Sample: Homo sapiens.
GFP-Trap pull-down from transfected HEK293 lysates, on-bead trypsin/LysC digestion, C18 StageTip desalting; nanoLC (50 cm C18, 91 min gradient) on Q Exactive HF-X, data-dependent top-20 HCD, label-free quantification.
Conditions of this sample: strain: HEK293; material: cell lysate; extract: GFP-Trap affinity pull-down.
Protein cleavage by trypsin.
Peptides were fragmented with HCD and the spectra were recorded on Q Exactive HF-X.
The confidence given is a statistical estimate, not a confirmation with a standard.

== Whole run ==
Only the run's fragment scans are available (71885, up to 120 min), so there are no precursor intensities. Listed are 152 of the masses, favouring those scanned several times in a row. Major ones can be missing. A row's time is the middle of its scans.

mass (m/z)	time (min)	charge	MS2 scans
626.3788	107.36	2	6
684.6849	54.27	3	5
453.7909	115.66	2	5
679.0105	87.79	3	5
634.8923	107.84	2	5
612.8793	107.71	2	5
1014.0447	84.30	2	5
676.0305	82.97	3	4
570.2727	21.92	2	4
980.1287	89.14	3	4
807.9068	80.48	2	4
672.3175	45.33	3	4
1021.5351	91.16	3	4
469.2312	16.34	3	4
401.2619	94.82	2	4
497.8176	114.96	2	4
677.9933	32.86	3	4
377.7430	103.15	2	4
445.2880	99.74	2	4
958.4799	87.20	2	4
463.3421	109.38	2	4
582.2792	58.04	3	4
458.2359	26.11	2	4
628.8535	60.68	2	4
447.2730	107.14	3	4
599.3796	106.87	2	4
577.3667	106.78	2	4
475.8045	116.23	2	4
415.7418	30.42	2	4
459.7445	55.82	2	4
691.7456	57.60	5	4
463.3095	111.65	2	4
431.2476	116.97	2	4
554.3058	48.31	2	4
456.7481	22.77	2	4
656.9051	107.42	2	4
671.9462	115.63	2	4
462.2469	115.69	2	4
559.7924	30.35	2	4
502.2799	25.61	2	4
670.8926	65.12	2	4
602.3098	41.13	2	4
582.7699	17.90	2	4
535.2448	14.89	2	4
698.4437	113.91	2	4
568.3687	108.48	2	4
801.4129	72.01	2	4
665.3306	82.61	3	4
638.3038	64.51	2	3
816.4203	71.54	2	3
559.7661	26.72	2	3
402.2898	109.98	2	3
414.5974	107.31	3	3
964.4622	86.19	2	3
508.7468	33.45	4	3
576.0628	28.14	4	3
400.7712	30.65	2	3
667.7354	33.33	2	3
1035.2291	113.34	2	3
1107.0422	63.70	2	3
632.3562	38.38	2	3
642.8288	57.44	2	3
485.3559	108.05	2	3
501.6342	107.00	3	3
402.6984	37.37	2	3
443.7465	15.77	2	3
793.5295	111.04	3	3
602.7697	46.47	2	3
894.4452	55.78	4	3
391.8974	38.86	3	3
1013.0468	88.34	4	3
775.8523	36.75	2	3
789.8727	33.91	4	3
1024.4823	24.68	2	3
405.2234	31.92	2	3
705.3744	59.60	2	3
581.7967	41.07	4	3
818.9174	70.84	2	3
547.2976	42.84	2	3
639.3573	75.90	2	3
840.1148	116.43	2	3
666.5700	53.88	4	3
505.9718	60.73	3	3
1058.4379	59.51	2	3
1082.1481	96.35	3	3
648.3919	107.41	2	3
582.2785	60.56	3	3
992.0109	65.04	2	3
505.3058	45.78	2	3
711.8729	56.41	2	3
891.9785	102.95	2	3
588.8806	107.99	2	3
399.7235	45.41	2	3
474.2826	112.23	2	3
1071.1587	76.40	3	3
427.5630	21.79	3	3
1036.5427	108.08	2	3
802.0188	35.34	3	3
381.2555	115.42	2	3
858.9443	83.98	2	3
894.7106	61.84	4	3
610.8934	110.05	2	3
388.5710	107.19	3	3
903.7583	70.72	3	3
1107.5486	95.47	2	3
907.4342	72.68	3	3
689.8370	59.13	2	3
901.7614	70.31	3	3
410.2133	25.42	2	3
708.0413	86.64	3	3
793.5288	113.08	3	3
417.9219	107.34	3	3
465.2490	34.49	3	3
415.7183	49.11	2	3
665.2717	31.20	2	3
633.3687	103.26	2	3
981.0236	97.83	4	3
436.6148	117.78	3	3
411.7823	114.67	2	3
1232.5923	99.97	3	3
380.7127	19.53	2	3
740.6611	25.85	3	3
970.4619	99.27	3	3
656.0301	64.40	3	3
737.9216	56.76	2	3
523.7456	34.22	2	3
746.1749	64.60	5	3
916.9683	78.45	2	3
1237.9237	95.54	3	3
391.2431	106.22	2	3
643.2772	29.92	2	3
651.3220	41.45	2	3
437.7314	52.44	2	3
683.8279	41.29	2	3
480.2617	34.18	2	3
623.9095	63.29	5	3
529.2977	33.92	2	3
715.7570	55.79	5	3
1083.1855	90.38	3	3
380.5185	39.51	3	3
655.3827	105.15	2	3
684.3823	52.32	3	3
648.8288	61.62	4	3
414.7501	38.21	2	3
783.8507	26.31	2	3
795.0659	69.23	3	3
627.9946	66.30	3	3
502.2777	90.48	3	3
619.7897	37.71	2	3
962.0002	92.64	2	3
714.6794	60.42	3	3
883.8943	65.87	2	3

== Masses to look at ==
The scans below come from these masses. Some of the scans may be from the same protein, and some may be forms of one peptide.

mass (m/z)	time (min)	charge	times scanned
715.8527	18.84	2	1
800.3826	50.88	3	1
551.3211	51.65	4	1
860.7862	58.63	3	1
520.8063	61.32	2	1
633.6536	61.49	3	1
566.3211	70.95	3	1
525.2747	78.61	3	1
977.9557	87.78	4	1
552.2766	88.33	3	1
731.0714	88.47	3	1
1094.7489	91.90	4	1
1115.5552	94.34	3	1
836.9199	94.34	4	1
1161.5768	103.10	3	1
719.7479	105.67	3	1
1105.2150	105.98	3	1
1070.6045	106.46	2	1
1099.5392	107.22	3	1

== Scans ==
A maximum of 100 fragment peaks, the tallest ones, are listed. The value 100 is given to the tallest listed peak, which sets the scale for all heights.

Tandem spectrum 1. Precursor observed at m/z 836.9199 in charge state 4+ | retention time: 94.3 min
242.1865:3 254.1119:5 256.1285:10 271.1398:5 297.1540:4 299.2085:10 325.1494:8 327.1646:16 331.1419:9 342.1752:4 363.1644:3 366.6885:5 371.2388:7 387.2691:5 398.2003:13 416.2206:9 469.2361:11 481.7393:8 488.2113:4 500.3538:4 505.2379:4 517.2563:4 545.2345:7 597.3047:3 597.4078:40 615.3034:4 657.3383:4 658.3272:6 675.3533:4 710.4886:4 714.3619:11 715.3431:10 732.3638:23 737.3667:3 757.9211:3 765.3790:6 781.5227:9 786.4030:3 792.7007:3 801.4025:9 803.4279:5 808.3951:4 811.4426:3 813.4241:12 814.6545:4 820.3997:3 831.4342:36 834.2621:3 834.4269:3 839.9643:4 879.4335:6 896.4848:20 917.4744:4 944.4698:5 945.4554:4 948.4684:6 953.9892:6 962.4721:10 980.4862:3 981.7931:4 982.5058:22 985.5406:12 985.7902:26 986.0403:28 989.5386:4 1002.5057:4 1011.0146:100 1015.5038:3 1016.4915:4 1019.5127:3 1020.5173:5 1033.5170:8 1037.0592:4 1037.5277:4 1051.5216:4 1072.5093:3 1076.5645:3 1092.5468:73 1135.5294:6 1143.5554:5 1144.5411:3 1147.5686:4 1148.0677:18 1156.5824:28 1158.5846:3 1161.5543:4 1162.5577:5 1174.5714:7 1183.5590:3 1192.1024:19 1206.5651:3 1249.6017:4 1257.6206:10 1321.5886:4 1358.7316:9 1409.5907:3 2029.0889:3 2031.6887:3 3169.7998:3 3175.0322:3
Peak identities:
387.27,y3 +LVR
500.35,y4 +L
597.41,y5 +P
299.21,y5 2+
710.49,y6 +L
781.52,y7 +A
1358.73,y12
757.92,y13 2+ +R
896.48,y15 2+ +NY
953.99,y16 2+ +D
982.51,y17 2+ +G
1011.01,y18 2+ +G
1092.55,y19 2+ +Y
1156.58,y20 2+ +Q
1192.10,y21 2+ +A
1257.62,y22 2+ +M
271.14,b3 +QAA
342.18,b4 +A
505.24,b5 +Y
675.35,b7 +GL
732.36,b8 +G
831.43,b9 +V
962.47,b10 +M
1033.52,b11 +A
1161.55,b12 +Q
1002.51,y18-NH3 2+
1147.57,y20-H2O 2+
1148.07,y20-NH3 2+
254.11,b3-NH3
325.15,b4-NH3
488.21,b5-NH3
545.23,b6-NH3
657.34,b7-H2O
658.33,b7-NH3
714.36,b8-H2O
715.34,b8-NH3
813.42,b9-H2O
944.47,b10-H2O
945.46,b10-NH3
1015.50,b11-H2O
1016.49,b11-NH3
1143.56,b12-H2O
1144.54,b12-NH3
331.14,MAQ internal
363.16,AQY internal
1162.56,b12 13C
Plausible peptides: {"QAAAYGLGVMAQYGGDNYRPFCTEALPLLVR": "very strong, 99%"}

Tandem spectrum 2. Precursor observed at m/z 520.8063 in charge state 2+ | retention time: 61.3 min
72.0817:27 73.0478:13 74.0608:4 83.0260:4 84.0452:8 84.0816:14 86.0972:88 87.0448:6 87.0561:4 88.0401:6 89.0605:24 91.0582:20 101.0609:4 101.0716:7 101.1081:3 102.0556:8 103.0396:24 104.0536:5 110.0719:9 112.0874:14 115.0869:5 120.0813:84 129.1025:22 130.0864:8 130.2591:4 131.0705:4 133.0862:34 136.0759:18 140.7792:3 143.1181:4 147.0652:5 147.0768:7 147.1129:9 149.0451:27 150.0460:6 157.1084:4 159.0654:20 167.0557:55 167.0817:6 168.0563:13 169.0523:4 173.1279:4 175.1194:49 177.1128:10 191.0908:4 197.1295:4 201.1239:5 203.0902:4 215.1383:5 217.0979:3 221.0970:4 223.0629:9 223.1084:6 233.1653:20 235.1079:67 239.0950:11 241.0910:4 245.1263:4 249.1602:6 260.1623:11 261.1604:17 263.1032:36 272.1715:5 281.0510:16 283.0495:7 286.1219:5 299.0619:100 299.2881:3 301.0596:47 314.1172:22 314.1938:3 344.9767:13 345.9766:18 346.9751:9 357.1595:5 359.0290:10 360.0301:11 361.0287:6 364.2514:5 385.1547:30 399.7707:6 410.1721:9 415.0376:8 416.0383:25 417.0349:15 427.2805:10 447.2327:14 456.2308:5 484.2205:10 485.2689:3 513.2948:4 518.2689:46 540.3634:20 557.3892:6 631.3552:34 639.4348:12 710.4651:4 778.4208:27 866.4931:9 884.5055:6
Peak identities:
175.12,y1 +R
557.39,y4 +LLR
364.25,y6 2+ +AV
399.77,y7 2+ +A
314.12,b3 +(pyro)-QMA
385.15,b4 +A
484.22,b5 +V
866.49,b8 +LLR
157.11,y1-H2O
314.19,y2-NH3
427.28,y3-NH3
540.36,y4-NH3
639.43,y5-NH3
710.47,y6-NH3
84.05,a1
286.12,a3
357.16,a4
456.23,a5
72.08,Imm-V
86.10,Imm-L/I
101.07,Imm-Q
104.05,Imm-M
112.09,Imm-R-NH3
Plausible peptides: {"(pyro)-QMAAVLLRR": "very strong, 98%"}

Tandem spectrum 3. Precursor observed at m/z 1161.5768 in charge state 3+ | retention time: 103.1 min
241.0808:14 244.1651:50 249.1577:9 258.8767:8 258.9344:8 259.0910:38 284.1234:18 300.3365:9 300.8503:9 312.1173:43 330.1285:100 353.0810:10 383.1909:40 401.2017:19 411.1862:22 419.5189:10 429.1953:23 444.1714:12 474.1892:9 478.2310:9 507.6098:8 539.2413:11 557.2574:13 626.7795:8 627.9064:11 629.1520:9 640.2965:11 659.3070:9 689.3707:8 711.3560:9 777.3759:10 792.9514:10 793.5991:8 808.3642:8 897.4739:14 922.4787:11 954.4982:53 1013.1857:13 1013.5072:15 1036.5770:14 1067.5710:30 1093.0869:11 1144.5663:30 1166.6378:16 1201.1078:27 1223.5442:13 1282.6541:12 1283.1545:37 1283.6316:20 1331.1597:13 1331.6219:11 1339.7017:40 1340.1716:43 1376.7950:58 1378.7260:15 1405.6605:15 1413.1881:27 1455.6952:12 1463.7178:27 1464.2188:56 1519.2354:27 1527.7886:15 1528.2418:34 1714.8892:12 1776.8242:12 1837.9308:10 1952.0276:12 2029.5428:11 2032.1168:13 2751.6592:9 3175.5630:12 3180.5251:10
Peak identities:
244.17,y2 +PK
897.47,y8
954.50,y9 +G
1067.57,y10 +L
1166.64,y11 +V
1376.80,y13 +PI
1714.89,y16 +SNH
922.48,y17 2+ +E
1093.09,y20 2+ +DLI
1144.57,y21 2+ +C
1201.11,y22 2+ +L
1282.65,y23 2+ +Y
1339.70,y24 2+ +N
1413.19,y25 2+ +F
1463.72,y26 2+ +T
1527.79,y27 2+ +Q
259.09,b2 +EE
330.13,b3 +A
429.20,b4 +V
557.26,b5 +Q
1331.16,y24-NH3 2+
1519.24,y27-NH3 2+
241.08,b2-H2O
312.12,b3-H2O
411.19,b4-H2O
539.24,b5-H2O
640.30,b6-H2O
401.20,a4
1283.15,y23 2+ 13C
1464.22,y26 2+ 13C
Plausible peptides: {"EEAVQTFNYLCDLIESNHPIVLGPNNTNLPK": "very strong, 99%"}

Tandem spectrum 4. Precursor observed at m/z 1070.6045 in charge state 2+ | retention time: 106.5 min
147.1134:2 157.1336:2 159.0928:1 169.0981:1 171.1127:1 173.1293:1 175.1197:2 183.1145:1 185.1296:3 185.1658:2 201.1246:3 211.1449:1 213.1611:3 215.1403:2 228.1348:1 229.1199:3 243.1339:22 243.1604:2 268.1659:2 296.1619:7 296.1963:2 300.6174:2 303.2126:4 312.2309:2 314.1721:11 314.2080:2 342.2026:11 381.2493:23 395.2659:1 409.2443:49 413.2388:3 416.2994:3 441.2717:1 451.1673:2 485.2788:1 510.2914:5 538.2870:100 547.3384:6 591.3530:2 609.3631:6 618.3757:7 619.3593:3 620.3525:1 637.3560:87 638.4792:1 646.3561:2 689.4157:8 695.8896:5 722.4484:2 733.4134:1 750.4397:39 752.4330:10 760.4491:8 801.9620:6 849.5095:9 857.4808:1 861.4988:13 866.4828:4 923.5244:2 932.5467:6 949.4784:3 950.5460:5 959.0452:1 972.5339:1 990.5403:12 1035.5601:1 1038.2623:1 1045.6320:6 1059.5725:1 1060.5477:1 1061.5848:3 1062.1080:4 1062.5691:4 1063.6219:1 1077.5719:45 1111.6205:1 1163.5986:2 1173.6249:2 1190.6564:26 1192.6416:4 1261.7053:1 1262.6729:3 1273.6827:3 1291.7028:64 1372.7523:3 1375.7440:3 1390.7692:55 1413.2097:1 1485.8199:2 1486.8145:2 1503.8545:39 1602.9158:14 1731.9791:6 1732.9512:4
Peak identities:
147.11,y1 +K
303.21,y2 +R
416.30,y3 +L
547.34,y4 +M
618.38,y5 +A
689.42,y6 +A
760.45,y7 +A
861.50,y8 +T
990.54,y9 +E
1077.57,y10 +S
1190.66,y11 +L
1291.70,y12 +T
646.36,y12 2+
1390.77,y13 +V
695.89,y13 2+
1503.85,y14 +I
752.43,y14 2+
1602.92,y15 +V
801.96,y15 2+
1731.98,y16 +E
866.48,y16 2+
296.16,b3 +(pyro)-QLA
409.24,b4 +L
538.29,b5 +E
637.36,b6 +V
750.44,b7 +I
849.51,b8 +V
950.55,b9 +T
972.53,y9-H2O
1059.57,y10-H2O
1060.55,y10-NH3
1173.62,y11-NH3
1273.68,y12-H2O
1372.75,y13-H2O
1486.81,y14-NH3
857.48,y16-H2O 2+
733.41,b7-NH3
932.55,b9-H2O
1045.63,b10-H2O
1261.71,b12-H2O
268.17,a3
381.25,a4
510.29,a5
609.36,a6
722.45,a7
157.13,LA-CO internal
173.13,VT-CO internal
183.11,VT-H2O internal
185.13,LA internal
185.17,VI-CO internal
201.12,VT internal
213.16,VI internal
215.14,TL internal
229.12,EV internal
243.13,LE internal
296.20,IVT-H2O internal
312.23,VIV internal
314.17,ALE internal
314.21,IVT internal
342.20,LEV internal
413.24,ALEV internal
441.27,EVIV internal
Plausible peptides: {"(pyro)-QLALEVIVTLSETAAAMLRK": "very strong, 99%"}

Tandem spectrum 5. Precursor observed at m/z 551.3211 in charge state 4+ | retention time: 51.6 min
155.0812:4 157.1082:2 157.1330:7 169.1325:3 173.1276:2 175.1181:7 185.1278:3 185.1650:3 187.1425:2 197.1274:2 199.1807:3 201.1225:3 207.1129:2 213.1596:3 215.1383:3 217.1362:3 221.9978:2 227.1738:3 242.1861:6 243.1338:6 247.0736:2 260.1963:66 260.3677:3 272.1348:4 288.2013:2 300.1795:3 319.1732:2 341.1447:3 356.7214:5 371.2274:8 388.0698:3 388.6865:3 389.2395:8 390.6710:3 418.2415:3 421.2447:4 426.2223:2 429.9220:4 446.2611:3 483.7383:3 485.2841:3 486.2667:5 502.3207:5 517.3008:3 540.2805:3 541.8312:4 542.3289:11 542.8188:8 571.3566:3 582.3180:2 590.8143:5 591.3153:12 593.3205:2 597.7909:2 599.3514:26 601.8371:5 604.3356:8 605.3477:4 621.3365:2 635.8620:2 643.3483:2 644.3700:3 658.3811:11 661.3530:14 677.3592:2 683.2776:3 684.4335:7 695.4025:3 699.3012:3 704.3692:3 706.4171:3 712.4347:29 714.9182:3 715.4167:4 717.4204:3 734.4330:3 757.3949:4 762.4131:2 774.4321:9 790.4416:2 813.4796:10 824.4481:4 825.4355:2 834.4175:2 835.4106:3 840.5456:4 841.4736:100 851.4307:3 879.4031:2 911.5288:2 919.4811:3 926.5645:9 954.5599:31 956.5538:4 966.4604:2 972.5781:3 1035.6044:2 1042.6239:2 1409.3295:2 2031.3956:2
Peak identities:
260.20,y2 +LK
389.24,y3 +E
446.26,y4 +G
517.30,y5 +A
604.34,y6 +S
661.35,y7 +G
774.43,y8 +L
213.16,b2 +VI
621.34,b5 +HRD
734.43,b6 +I
601.84,b10 2+
658.38,b11 2+ +L
714.92,b12 2+ +L
605.35,b17 3+
242.19,y2-H2O
371.23,y3-H2O
643.35,y7-H2O
593.32,b10-NH3 2+
706.42,b12-NH3 2+
185.17,a2
341.14,PEN internal
715.42,b12 2+ 13C
Plausible peptides: {"VIHRDIKPENLLLGSAGELK": "very strong, 99%"}
Probable co-eluting peptide: IACHEEPVMDLDFDSQKAR [z=4] - y1 175.12, b2 185.13, b6 683.28, y6 704.37, b8 879.40, y8 966.46

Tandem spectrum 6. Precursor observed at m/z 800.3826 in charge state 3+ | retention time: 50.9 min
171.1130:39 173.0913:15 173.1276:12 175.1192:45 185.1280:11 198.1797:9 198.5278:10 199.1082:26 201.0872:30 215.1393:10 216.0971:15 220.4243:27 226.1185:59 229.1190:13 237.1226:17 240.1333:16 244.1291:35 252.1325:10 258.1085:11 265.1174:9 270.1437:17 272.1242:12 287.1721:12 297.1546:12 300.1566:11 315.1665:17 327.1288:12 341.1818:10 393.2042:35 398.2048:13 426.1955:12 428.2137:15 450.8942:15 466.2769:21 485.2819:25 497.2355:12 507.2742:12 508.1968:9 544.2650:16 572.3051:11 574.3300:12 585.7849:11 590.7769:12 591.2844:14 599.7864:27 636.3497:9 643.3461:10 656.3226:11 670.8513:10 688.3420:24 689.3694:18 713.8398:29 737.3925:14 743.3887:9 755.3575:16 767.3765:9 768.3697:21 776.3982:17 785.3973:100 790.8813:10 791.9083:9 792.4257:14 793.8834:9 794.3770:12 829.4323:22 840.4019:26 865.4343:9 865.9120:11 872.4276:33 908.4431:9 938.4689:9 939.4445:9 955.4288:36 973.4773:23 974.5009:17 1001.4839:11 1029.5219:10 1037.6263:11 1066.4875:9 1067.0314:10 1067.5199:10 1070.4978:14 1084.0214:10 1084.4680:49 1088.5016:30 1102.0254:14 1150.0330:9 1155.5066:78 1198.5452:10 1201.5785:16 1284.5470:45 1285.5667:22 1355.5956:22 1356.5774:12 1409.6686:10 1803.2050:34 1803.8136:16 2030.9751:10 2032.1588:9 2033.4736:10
Peak identities:
591.28,y6
688.34,y7 +P
785.40,y8 +P
393.20,y8 2+
872.43,y9 +S
973.48,y10 +T
1088.50,y11 +D
1201.58,y12 +L
908.44,y17 2+
1001.48,y18 2+ +W
199.11,b2 +TP
270.14,b3 +A
398.20,b4 +Q
1070.50,b9
1198.55,b10 +Q
599.79,b10 2+
656.32,b11 2+ +L
713.84,b12 2+ +D
244.13,y2-NH3
768.37,y8-NH3
252.13,b3-H2O
590.78,b10-H2O 2+
1409.67,b12-NH3
755.36,b13-H2O 2+
171.11,a2
794.38,prec-H2O 3+
297.15,PAQ internal
Plausible peptides: {"TPAQWRENSQLDTSPPCLGGNK": "very strong, 99%"}

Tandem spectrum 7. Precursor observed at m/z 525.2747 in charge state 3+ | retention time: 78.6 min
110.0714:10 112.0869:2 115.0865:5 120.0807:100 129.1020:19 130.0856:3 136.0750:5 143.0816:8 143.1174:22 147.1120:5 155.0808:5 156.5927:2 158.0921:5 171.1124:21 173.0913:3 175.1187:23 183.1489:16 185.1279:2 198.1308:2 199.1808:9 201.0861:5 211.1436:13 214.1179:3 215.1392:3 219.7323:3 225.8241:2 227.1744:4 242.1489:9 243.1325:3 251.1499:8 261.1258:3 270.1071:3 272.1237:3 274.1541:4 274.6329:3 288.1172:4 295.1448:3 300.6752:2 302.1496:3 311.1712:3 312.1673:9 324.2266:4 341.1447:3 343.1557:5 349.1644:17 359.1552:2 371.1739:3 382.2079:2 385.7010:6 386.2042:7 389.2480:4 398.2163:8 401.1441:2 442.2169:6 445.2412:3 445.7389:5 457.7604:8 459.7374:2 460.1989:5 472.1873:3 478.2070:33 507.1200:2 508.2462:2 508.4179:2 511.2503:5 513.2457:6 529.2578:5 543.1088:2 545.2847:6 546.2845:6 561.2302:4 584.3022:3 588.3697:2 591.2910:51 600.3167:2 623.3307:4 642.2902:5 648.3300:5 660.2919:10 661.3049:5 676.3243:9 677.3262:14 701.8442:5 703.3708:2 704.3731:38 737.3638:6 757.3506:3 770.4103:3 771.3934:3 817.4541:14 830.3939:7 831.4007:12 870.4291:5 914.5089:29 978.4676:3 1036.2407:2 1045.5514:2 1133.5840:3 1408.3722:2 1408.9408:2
Peak identities:
175.12,y1 +R
349.16,y3 +CA
478.21,y4 +E
591.29,y5 +L
704.37,y6 +L
817.45,y7 +L
914.51,y8 +P
457.76,y8 2+
1045.55,y9 +M
171.11,b2 +VA
242.15,b3 +A
529.26,b6 +AES
660.29,b7 +M
757.35,b8 +P
870.43,b9 +L
158.09,y1-NH3
460.20,y4-H2O
511.25,b6-H2O
642.29,b7-H2O
143.12,a2
214.12,AAA internal
270.11,AES-H2O internal
272.12,AAE internal
288.12,AES internal
324.23,PLL internal
359.16,AAES internal
112.09,Imm-R-NH3
Plausible peptides: {"VAAAESMPLLLECAR": "very strong, 99%"}

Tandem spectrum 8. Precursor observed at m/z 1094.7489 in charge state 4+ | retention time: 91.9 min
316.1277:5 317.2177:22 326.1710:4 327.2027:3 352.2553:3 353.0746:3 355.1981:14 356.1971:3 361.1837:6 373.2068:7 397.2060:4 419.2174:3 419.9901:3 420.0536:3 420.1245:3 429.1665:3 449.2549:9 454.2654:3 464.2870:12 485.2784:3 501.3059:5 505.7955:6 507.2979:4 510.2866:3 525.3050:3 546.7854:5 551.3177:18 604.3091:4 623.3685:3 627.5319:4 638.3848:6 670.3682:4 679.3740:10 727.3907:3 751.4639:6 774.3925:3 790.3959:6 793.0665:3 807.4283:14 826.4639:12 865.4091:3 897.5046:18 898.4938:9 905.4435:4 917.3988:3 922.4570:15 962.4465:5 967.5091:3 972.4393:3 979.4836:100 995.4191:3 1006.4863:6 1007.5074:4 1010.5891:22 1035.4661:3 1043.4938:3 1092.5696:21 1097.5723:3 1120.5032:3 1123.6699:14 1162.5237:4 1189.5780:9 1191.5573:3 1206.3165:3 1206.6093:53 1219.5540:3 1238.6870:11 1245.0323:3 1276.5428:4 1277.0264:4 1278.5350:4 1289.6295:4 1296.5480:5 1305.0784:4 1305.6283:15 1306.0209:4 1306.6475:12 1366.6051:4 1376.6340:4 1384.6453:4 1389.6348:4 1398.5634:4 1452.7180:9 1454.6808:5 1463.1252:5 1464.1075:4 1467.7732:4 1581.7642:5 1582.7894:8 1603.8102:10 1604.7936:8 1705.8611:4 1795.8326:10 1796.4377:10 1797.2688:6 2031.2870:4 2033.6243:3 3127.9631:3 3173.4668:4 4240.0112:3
Peak identities:
317.22,y3 +GIK
464.29,y4 +F
551.32,y5 +S
679.37,y6 +Q
807.43,y7 +Q
922.46,y8 +D
979.48,y9 +G
1092.57,y10 +L
546.79,y10 2+
1206.61,y11 +N
1581.76,y14 +EFV
373.21,b4
501.31,b5 +K
727.39,b7 +PE
826.46,b8 +V
897.50,b9 +A
449.25,b9 2+
1010.59,b10 +L
505.80,b10 2+
1123.67,b11 +L
1238.69,b12 +D
670.37,b13 2+ +T
1276.54,b23 2+
1305.08,b24 2+ +G
790.40,y7-NH3
905.44,y8-NH3
962.45,y9-NH3
1189.58,y11-NH3
1120.50,y20-NH3 2+
355.20,b4-H2O
1296.55,b24-NH3 2+
316.13,WE internal
326.17,PEV internal
327.20,VNL internal
361.18,FVN internal
397.21,PEVA internal
454.27,KPEV internal
Plausible peptides: {"TASIKPEVALLDTQDM(ox)ENM(ox)SDDDGWEFVNLGDQQSFGIK": "very strong, 99%"}

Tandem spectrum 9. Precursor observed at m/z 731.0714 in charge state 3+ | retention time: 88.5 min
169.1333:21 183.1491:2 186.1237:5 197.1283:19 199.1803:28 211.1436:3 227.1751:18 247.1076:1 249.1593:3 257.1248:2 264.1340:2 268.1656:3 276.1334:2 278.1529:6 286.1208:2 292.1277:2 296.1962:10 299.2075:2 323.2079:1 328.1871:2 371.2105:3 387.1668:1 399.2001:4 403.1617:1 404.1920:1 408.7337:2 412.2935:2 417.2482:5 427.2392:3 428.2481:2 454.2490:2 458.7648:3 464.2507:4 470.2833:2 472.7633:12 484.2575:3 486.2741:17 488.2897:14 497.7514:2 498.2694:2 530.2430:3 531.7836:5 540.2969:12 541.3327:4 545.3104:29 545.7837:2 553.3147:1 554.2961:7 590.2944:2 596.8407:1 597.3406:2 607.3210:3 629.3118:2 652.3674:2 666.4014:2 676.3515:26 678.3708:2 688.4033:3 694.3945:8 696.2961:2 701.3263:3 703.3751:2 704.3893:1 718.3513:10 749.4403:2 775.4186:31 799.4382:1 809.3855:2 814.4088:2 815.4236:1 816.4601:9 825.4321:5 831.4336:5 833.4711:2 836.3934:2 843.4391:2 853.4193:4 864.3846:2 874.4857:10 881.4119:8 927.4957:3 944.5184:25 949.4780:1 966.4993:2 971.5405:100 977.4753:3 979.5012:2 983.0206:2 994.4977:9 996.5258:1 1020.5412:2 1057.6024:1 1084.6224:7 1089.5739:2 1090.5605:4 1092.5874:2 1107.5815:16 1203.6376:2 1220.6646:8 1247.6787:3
Peak identities:
278.15,y2 +MK
488.29,y4 +PL
545.31,y5 +G
676.35,y6 +M
775.42,y7 +V
874.49,y8 +V
971.54,y9 +P
486.27,y9 2+
1084.62,y10 +L
1247.68,y11 +Y
983.02,y17 2+
227.18,b2 +IL
412.29,b4 +GK
541.33,b5 +E
688.40,b6 +F
816.46,b7 +Q
408.73,b7 2+
944.52,b8 +Q
472.76,b8 2+
1107.58,b9 +Y
554.30,b9 2+
1220.66,b10 +L
799.44,b7-NH3
927.50,b8-NH3
464.25,b8-NH3 2+
1089.57,b9-H2O
1090.56,b9-NH3
545.78,b9-NH3 2+
1203.64,b10-NH3
199.18,a2
169.13,PV-CO internal
183.15,LP-CO internal
186.12,GK internal
197.13,PV internal
211.14,LP internal
257.12,QQ internal
264.13,QY-CO internal
268.17,GPL internal
276.13,FQ internal
286.12,MGP internal
292.13,QY internal
296.20,PVV internal
299.21,LGK internal
404.19,FQQ internal
427.24,PVVM internal
428.25,LGKE internal
484.26,PVVMG internal
Plausible peptides: {"ILGKEFQQYLPVVMGPLMK": "very strong, 99%"}

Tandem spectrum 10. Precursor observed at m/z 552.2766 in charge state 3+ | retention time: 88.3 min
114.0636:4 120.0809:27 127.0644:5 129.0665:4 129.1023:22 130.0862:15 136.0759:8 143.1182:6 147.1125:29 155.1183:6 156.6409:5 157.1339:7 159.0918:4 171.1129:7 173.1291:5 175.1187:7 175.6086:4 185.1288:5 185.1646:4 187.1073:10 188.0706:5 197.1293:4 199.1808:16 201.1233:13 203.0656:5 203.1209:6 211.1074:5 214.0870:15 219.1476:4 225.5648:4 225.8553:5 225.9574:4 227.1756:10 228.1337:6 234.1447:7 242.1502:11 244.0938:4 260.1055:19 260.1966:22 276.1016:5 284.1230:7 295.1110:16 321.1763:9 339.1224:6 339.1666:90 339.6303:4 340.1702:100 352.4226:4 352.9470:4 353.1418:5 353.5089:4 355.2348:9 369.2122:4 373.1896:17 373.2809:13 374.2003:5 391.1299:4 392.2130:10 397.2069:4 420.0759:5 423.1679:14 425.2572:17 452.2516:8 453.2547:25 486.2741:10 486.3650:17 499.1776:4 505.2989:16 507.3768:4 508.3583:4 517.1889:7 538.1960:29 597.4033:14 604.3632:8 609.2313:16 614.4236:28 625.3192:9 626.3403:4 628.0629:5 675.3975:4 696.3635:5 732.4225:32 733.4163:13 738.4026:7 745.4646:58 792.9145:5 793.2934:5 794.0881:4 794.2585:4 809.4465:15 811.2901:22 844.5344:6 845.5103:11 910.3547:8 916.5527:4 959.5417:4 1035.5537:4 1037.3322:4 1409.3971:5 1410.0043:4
Peak identities:
147.11,y1 +K
260.20,y2 +L
373.28,y3 +L
486.37,y4 +L
614.42,y5 +Q
745.46,y6 +M
844.53,y7 +V
295.11,b2 +FM(ox)
423.17,b3 +Q
538.20,b4 +D
609.23,b5 +A
811.29,b7 +SD
910.35,b8 +V
129.10,y1-H2O
130.09,y1-NH3
794.26,b7-NH3
355.23,QLL internal
373.19,MQL internal
391.13,M(ox)QD internal
486.27,MQLL internal
120.08,Imm-F
Plausible peptides: {"FM(ox)QDASDVMQLLLK": "very strong, 99%"}

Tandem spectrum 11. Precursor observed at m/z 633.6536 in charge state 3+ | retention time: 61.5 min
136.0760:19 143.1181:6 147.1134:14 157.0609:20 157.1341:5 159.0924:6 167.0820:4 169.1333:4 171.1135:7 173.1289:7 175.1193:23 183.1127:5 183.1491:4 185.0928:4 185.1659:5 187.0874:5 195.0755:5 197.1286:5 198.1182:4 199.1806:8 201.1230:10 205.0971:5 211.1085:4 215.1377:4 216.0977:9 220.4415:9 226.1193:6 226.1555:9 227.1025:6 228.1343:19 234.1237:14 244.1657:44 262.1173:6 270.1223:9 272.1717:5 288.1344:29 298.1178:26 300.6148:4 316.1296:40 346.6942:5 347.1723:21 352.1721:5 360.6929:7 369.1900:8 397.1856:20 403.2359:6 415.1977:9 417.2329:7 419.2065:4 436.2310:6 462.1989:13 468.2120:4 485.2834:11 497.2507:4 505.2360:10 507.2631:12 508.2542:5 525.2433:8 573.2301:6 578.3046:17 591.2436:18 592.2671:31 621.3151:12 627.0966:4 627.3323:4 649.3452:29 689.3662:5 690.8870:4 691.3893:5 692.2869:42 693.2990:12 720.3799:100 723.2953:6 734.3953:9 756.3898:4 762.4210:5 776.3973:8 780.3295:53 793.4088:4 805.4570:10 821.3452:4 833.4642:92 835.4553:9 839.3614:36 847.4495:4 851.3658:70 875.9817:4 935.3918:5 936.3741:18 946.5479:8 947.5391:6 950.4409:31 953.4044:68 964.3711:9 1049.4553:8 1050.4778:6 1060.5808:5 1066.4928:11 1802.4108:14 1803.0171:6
Peak identities:
147.11,y1 +K
244.17,y2 +P
347.17,y3 +C
462.20,y4 +D
591.24,y5 +E
692.29,y6 +T
839.36,y7 +F
953.40,y8 +N
1066.49,y9 +I
228.13,b2 +VQ
436.23,b4 +AH
507.26,b5 +A
578.30,b6 +A
649.35,b7 +A
720.38,b8 +A
360.69,b8 2+
833.46,b9 +L
417.23,b9 2+
946.55,b10 +I
1060.58,b11 +N
226.16,y2-H2O
573.23,y5-H2O
821.35,y7-H2O
935.39,y8-H2O
936.37,y8-NH3
1049.46,y9-NH3
211.11,b2-NH3
419.21,b4-NH3
234.12,NF-CO internal
262.12,NF internal
Plausible peptides: {"VQAHAAAALINFTEDCPK": "very strong, 99%"}

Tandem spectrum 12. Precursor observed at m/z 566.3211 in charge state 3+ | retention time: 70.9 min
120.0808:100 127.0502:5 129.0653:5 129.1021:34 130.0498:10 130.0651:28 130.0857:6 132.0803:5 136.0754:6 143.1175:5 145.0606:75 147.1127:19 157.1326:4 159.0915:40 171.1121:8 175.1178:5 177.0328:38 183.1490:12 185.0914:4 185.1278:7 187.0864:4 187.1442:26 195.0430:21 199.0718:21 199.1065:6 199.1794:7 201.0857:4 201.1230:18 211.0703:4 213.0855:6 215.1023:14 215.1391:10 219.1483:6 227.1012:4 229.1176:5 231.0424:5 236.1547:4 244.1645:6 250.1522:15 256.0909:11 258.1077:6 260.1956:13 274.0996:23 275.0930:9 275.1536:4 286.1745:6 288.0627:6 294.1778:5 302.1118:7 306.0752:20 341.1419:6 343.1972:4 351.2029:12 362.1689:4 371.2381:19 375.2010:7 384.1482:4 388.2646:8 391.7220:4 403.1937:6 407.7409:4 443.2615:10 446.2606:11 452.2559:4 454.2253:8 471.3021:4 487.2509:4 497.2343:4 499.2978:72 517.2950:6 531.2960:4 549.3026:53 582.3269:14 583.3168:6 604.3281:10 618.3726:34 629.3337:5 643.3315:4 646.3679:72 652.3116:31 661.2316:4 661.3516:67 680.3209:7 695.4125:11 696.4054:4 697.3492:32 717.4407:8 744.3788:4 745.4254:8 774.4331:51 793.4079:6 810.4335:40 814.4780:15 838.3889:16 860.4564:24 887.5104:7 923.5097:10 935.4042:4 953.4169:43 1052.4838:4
Relative to scan 5, this peptide measures about 505.31 Da lighter. Shared peaks include scan 5's y2, y4, y5, y6, y7 and y8. Moved by the same mass: scan 5's b6 to 229.12 (b2 here).
Peak identities:
147.11,y1 +K
260.20,y2 +L
446.26,y4 +GE
517.30,y5 +A
604.33,y6 +S
661.35,y7 +G
774.43,y8 +L
887.51,y9 +L
229.12,b2 +DI
583.32,b5 +KPE
697.35,b6 +N
810.43,b7 +L
923.51,b8 +L
129.10,y1-H2O
130.09,y1-NH3
643.33,y7-H2O
680.32,b6-NH3
793.41,b7-NH3
582.33,b11-NH3 2+
201.12,a2
258.11,AGE internal
341.14,PEN internal
454.23,PENL internal
Plausible peptides: {"DIKPENLLLGSAGELK": "very strong, 99%"}
Probable co-eluting peptide: RTIQFVDWCPTGFK [z=3] - y2 294.18, y3 351.20, b3 371.24, b4 499.30, y5 549.30, b5 646.37, y6 652.31, y7 838.39, b7 860.46, y8 953.42, y9 1052.48

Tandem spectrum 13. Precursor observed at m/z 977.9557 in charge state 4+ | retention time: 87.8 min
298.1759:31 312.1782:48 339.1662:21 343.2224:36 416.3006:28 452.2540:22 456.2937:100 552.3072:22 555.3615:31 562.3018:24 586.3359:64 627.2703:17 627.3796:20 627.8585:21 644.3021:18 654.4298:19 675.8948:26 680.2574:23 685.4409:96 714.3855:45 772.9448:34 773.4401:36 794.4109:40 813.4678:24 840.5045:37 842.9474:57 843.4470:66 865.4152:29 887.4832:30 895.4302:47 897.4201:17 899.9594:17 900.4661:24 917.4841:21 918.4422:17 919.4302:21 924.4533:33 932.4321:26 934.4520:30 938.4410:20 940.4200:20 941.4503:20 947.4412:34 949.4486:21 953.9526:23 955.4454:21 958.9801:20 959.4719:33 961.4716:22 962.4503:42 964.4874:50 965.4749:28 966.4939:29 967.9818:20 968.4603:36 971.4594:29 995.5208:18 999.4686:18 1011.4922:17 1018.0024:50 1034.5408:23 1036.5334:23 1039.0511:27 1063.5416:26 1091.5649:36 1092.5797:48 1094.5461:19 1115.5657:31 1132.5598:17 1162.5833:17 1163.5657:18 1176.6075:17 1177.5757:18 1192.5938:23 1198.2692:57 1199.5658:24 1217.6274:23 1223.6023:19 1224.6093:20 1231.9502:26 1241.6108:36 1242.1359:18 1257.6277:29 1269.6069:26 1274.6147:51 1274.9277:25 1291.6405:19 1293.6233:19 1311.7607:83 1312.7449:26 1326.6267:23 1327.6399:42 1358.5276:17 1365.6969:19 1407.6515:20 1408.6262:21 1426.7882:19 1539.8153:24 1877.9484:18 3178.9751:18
Peak identities: no assignments
Plausible peptides: no peptide assigned
A peptide near this m/z would explain some peaks: SSQLNNPQFVWVVPALR [z=2] - y4 456.29, y5 555.36, b6 644.30, y6 654.43, y7 840.50, y11 1311.76

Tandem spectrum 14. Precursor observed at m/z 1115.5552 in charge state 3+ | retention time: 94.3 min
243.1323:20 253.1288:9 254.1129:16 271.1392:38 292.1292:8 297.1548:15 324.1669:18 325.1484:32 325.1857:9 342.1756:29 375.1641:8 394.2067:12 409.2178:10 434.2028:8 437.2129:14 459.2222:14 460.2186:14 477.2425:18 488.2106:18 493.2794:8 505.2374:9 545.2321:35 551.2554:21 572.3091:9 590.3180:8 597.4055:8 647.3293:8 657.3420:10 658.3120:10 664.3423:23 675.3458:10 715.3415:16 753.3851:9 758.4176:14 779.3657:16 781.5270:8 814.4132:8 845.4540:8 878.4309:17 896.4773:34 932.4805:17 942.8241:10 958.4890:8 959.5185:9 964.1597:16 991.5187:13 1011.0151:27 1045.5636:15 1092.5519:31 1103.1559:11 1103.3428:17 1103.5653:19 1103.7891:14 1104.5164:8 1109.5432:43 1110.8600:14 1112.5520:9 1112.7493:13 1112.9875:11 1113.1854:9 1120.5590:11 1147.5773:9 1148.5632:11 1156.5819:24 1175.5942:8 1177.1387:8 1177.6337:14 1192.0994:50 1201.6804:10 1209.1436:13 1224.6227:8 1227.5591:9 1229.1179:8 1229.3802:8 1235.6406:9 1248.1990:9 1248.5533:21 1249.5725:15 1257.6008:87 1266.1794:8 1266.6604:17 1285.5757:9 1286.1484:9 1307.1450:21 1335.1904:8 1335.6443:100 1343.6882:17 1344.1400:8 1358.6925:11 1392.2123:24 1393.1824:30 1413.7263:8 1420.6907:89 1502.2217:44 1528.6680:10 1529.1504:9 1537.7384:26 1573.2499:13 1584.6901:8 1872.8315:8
The same neutral mass as scan 1, at another charge and at about the same time. Recurring here: that scan's y5, y7, y15 2+, y18 2+, y19 2+, y20 2+, y21 2+ and y22 2+.
Peak identities:
597.41,y5
781.53,y7 +AL
896.48,y15 2+
1011.02,y18 2+ +GGD
1092.55,y19 2+ +Y
1156.58,y20 2+ +Q
1192.10,y21 2+ +A
1257.60,y22 2+ +M
1307.15,y23 2+ +V
1335.64,y24 2+ +G
1392.21,y25 2+ +L
1420.69,y26 2+ +G
1502.22,y27 2+ +Y
1537.74,y28 2+ +A
271.14,b3 +QAA
342.18,b4 +A
505.24,b5 +Y
675.35,b7 +GL
1147.58,y20-H2O 2+
253.13,b3-H2O
254.11,b3-NH3
324.17,b4-H2O
325.15,b4-NH3
488.21,b5-NH3
545.23,b6-NH3
657.34,b7-H2O
658.31,b7-NH3
715.34,b8-NH3
814.41,b9-NH3
477.24,a5
1109.54,prec-H2O 3+
292.13,QY internal
Plausible peptides: {"QAAAYGLGVMAQYGGDNYRPFCTEALPLLVR": "strong, 90%"}

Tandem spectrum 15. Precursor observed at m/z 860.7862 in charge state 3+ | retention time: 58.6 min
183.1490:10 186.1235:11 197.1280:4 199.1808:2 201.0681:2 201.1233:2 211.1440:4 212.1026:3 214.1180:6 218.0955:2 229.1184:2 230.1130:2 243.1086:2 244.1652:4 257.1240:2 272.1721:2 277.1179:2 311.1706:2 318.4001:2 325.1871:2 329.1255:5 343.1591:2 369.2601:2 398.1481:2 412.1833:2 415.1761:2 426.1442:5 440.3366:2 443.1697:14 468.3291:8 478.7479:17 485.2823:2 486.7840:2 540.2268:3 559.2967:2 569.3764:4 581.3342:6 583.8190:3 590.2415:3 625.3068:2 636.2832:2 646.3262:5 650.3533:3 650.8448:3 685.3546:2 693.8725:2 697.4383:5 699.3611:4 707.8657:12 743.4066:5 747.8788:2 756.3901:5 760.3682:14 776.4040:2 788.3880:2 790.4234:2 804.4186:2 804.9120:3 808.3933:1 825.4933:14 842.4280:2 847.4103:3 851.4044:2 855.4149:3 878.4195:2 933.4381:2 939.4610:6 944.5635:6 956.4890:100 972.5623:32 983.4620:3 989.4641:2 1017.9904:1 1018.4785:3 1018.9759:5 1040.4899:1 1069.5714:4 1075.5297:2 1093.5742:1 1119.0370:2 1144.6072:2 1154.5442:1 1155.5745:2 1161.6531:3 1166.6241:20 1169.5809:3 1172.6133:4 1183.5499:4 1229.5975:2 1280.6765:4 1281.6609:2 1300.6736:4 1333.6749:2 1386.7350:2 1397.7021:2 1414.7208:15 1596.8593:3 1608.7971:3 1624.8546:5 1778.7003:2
Peak identities:
559.30,y5
646.33,y6 +S
760.37,y7 +N
956.49,y9 +PV
478.75,y9 2+
1069.57,y10 +L
1166.62,y11 +P
583.82,y11 2+
1280.68,y12 +N
1608.80,y15 +PCQ
369.26,b3 +RVL
468.33,b4 +V
569.38,b5 +T
697.44,b6 +Q
825.49,b7 +Q
972.56,b8 +F
486.78,b8 2+
1172.61,b10 +PC
1300.67,b11 +Q
650.84,b11 2+
1414.72,b12 +N
707.87,b12 2+
756.39,b13 2+ +P
1624.85,b14 +L
939.46,y9-NH3
1397.70,b12-NH3
747.88,b13-NH3 2+
804.42,b14-NH3 2+
440.34,a4
944.56,a8
1386.74,a12
1596.86,a14
183.15,PL-CO internal
186.12,VN-CO internal
197.13,PV internal
201.07,PC internal
201.12,VT internal
211.14,PL internal
212.10,NP internal
214.12,VN internal
230.11,TQ internal
243.11,QN internal
257.12,QQ internal
311.17,PVN internal
325.19,NPL internal
329.13,PCQ internal
443.17,PCQN internal
540.23,PCQNP internal
Plausible peptides: {"RVLVTQQFPCQNPLPVNSGQAQR": "very strong, 99%"}

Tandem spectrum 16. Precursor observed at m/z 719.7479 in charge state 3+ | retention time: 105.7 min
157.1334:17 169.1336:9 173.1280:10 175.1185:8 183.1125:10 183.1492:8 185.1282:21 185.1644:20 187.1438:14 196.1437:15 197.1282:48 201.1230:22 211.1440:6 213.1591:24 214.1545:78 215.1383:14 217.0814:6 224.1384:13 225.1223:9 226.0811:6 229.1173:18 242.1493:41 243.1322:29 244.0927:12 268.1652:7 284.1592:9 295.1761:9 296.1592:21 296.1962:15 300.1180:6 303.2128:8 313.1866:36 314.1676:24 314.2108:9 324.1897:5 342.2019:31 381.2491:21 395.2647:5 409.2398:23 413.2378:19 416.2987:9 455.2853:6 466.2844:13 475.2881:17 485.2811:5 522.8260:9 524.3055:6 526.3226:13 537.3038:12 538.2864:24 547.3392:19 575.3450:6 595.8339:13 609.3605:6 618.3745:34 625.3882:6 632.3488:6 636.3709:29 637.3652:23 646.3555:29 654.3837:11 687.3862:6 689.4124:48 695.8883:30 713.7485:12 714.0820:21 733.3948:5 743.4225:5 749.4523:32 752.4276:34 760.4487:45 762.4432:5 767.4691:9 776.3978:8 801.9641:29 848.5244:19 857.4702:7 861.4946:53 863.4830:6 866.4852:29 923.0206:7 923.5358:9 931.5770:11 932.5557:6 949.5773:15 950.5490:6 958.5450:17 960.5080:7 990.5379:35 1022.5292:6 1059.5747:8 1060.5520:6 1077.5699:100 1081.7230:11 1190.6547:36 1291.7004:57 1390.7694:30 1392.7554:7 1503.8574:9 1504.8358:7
Against scan 4, the neutral mass is about 17.03 Da heavier. The peaks in common include that scan's y12, y12 2+, y13, y13 2+, y14, y14 2+, y15 2+ and y16 2+. Moved by the same mass: scan 4's b3 to 313.19, b6 to 654.38, b7 to 767.47.
Peak identities:
303.21,y2 +RK
416.30,y3 +L
547.34,y4 +M
618.37,y5 +A
689.41,y6 +A
760.45,y7 +A
861.49,y8 +T
990.54,y9 +E
1077.57,y10 +S
1190.65,y11 +L
595.83,y11 2+
1291.70,y12 +T
646.36,y12 2+
1390.77,y13 +V
695.89,y13 2+
1503.86,y14 +I
752.43,y14 2+
801.96,y15 2+ +V
866.49,y16 2+ +E
923.02,y17 2+ +L
958.55,y18 2+ +A
242.15,b2 +QL
313.19,b3 +A
654.38,b6 +LEV
767.47,b7 +I
743.42,y7-NH3
1060.55,y10-NH3
224.14,b2-H2O
225.12,b2-NH3
295.18,b3-H2O
296.16,b3-NH3
409.24,b4-NH3
537.30,b5-H2O
538.29,b5-NH3
636.37,b6-H2O
749.45,b7-H2O
848.52,b8-H2O
949.58,b9-H2O
950.55,b9-NH3
214.15,a2
713.75,prec-H2O 3+
157.13,LA-CO internal
173.13,VT-CO internal
183.11,VT-H2O internal
185.13,LA internal
185.16,VI-CO internal
187.14,TL-CO internal
197.13,TL-H2O internal
201.12,VT internal
213.16,VI internal
215.14,TL internal
217.08,SE internal
229.12,EV internal
243.13,LE internal
314.17,ALE internal
324.19,LEV-H2O internal
342.20,LEV internal
413.24,ALEV internal
455.29,LEVI internal
714.08,prec-H2O 3+ 13C
Plausible peptides: {"QLALEVIVTLSETAAAMLRK": "very strong, 99%"}

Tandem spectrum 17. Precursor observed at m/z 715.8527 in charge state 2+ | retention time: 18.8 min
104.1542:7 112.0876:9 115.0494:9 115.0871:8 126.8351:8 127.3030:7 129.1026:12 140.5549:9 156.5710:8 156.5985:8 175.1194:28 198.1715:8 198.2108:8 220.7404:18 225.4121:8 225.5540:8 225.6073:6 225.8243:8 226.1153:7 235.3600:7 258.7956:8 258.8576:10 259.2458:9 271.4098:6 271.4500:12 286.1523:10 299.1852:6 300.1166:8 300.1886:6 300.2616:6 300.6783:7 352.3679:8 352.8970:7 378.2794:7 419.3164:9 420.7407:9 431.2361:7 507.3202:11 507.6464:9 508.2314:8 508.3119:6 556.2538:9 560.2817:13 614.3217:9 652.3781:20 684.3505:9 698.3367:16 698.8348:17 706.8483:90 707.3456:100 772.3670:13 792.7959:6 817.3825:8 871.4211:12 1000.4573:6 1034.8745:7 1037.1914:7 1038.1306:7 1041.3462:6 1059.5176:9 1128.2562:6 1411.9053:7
Peak identities:
175.12,y1 +R
431.24,y3 +QQ
560.28,y4 +E
817.38,y6 +QE
1059.52,y8 +LE
614.32,b5
871.42,b7 +QE
1000.46,b8 +E
286.15,y2-NH3
556.25,b9-NH3 2+
706.85,prec-H2O 2+
707.35,prec-NH3 2+
112.09,Imm-R-NH3
Plausible peptides: {"QSRLEQEEQQR": "very strong, 99%"}

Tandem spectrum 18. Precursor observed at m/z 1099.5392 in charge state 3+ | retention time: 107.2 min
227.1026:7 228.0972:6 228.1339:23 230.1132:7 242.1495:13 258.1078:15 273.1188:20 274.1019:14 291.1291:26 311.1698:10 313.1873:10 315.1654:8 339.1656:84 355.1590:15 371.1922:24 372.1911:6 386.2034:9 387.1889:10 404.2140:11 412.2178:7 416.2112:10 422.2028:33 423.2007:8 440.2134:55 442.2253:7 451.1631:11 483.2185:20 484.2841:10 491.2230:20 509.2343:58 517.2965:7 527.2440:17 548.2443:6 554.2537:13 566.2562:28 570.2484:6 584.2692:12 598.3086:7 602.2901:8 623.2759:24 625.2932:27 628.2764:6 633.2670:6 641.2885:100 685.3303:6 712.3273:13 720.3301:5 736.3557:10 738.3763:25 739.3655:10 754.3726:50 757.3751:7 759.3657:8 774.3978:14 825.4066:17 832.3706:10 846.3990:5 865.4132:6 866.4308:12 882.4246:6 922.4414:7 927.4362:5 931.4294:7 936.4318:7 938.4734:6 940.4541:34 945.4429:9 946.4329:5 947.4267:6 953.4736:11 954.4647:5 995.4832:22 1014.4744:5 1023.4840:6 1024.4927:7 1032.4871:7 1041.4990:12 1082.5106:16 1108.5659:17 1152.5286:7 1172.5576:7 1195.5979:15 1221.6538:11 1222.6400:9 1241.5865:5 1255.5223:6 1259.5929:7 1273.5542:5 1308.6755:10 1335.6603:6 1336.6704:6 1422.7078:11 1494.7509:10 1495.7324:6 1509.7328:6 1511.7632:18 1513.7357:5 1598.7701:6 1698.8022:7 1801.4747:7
Peak identities:
291.13,y3 +NSA
404.21,y4 +L
517.30,y5 +L
774.40,y7 +QE
1511.76,y14
339.17,b3 +(pyro)-QVQ
440.21,b4 +T
527.24,b5 +S
584.27,b6 +G
641.29,b7 +G
754.37,b8 +L
940.45,b9 +W
1041.50,b10 +T
1273.55,b12 +EC
1698.80,b16
273.12,y3-H2O
274.10,y3-NH3
386.20,y4-H2O
387.19,y4-NH3
757.38,y7-NH3
1494.75,y14-NH3
422.20,b4-H2O
509.23,b5-H2O
566.26,b6-H2O
623.28,b7-H2O
736.36,b8-H2O
922.44,b9-H2O
1023.48,b10-H2O
1152.53,b11-H2O
311.17,a3
412.22,a4
227.10,PE internal
228.13,VQ internal
230.11,QT internal
242.15,QL internal
258.11,EQ internal
313.19,IAQ internal
315.17,LNS internal
355.16,PEQ internal
371.19,IQE internal
416.21,VQTS internal
442.23,AIQE internal
483.22,PEQQ internal
554.25,PEQQA internal
625.29,PEQQAA internal
1024.49,b10-H2O 13C
Plausible peptides: {"(pyro)-QVQTSGGLWTECIAQLSPEQQAAIQELLNSA": "very strong, 99%"}

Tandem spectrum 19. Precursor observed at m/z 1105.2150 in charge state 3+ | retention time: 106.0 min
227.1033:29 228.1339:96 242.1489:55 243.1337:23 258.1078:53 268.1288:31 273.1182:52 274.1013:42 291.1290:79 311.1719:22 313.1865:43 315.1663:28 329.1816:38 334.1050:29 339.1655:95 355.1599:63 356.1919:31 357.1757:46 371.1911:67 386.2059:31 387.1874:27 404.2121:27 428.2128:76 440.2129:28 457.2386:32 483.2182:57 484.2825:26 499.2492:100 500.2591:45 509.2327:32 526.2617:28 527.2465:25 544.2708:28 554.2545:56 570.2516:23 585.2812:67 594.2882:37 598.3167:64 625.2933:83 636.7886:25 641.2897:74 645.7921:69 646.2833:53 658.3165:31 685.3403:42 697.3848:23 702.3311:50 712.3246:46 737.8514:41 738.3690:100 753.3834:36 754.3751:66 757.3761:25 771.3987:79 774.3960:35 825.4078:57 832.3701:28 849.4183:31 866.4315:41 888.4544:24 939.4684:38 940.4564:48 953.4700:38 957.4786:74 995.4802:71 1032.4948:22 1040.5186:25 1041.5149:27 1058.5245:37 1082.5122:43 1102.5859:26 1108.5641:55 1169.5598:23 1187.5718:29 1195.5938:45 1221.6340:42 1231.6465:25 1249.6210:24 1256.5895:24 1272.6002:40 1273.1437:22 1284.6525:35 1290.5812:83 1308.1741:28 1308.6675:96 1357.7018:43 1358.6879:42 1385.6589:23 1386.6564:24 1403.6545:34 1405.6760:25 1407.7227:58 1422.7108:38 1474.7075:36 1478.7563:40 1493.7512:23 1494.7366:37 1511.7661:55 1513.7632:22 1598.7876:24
Against scan 18, the neutral mass is about 17.03 Da heavier. Recurring here: that scan's y3, y4, y7 and y14. Moved by the same mass: that scan's b3 to 356.19, b4 to 457.24, b5 to 544.27, b7 to 658.32, b8 to 771.40.
Peak identities:
291.13,y3 +NSA
404.21,y4 +L
774.40,y7 +QEL
1511.77,y14
1598.79,y15 +S
228.13,b2 +QV
356.19,b3 +Q
457.24,b4 +T
544.27,b5 +S
658.32,b7 +GG
771.40,b8 +L
957.48,b9 +W
1058.52,b10 +T
1187.57,b11 +E
1290.58,b12 +C
1403.65,b13 +I
1474.71,b14 +A
273.12,y3-H2O
274.10,y3-NH3
386.21,y4-H2O
387.19,y4-NH3
757.38,y7-NH3
1493.75,y14-H2O
1494.74,y14-NH3
339.17,b3-NH3
440.21,b4-NH3
526.26,b5-H2O
527.25,b5-NH3
641.29,b7-NH3
753.38,b8-H2O
754.38,b8-NH3
939.47,b9-H2O
940.46,b9-NH3
1040.52,b10-H2O
1169.56,b11-H2O
1385.66,b13-H2O
311.17,VQT-H2O internal
313.19,IAQ internal
315.17,LNS internal
329.18,VQT internal
334.11,TEC internal
355.16,PEQ internal
371.19,IQE internal
483.22,PEQQ internal
554.25,PEQQA internal
625.29,PEQQAA internal
1041.51,b10-H2O 13C
1386.66,b13-H2O 13C
Plausible peptides: {"QVQTSGGLWTECIAQLSPEQQAAIQELLNSA": "very strong, 99%"}

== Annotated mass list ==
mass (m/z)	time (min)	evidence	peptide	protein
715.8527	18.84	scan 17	QSRLEQEEQQR	TIMM50
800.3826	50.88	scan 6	TPAQWRENSQLDTSPPCLGGNK	BOLA1
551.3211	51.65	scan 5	VIHRDIKPENLLLGSAGELK	AURKA
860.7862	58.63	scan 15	RVLVTQQFPCQNPLPVNSGQAQR	AURKA
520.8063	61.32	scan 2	(pyro)-QMAAVLLRR	IPO5
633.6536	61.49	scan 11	VQAHAAAALINFTEDCPK	IPO5
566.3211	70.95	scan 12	DIKPENLLLGSAGELK	AURKA
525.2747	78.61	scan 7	VAAAESMPLLLECAR	IPO5
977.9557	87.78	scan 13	unlabelled	-
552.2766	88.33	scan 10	FM(ox)QDASDVMQLLLK	IPO5
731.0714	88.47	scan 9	ILGKEFQQYLPVVMGPLMK	IPO5
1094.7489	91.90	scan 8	TASIKPEVALLDTQDM(ox)ENM(ox)SDDDGWEFVNLGDQQSFGIK	IPO5
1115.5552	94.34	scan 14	QAAAYGLGVMAQYGGDNYRPFCTEALPLLVR	IPO5
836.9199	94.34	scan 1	QAAAYGLGVMAQYGGDNYRPFCTEALPLLVR	IPO5
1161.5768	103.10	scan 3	EEAVQTFNYLCDLIESNHPIVLGPNNTNLPK	IPO5
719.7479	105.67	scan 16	QLALEVIVTLSETAAAMLRK	IPO5
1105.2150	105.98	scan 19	QVQTSGGLWTECIAQLSPEQQAAIQELLNSA	IPO5
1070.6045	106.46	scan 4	(pyro)-QLALEVIVTLSETAAAMLRK	IPO5
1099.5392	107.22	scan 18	(pyro)-QVQTSGGLWTECIAQLSPEQQAAIQELLNSA	IPO5

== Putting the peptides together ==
- Scans 1, 2, 3, 4, 7, 8, 9, 10, 11, 14, 16, 18 and 19: 10 peptides of Importin-5 (IPO5, O00410). These scans cover residues 60-68, 277-296, 458-475, 573-586, 614-671, 721-735, 923-953, 1007-1037 and 1067-1097 of its 1097 residues.
- Scans 5, 12 and 15: 3 peptides of Aurora kinase A (AURKA, O14965). These scans cover residues 24-46 and 252-271 of its 403 residues.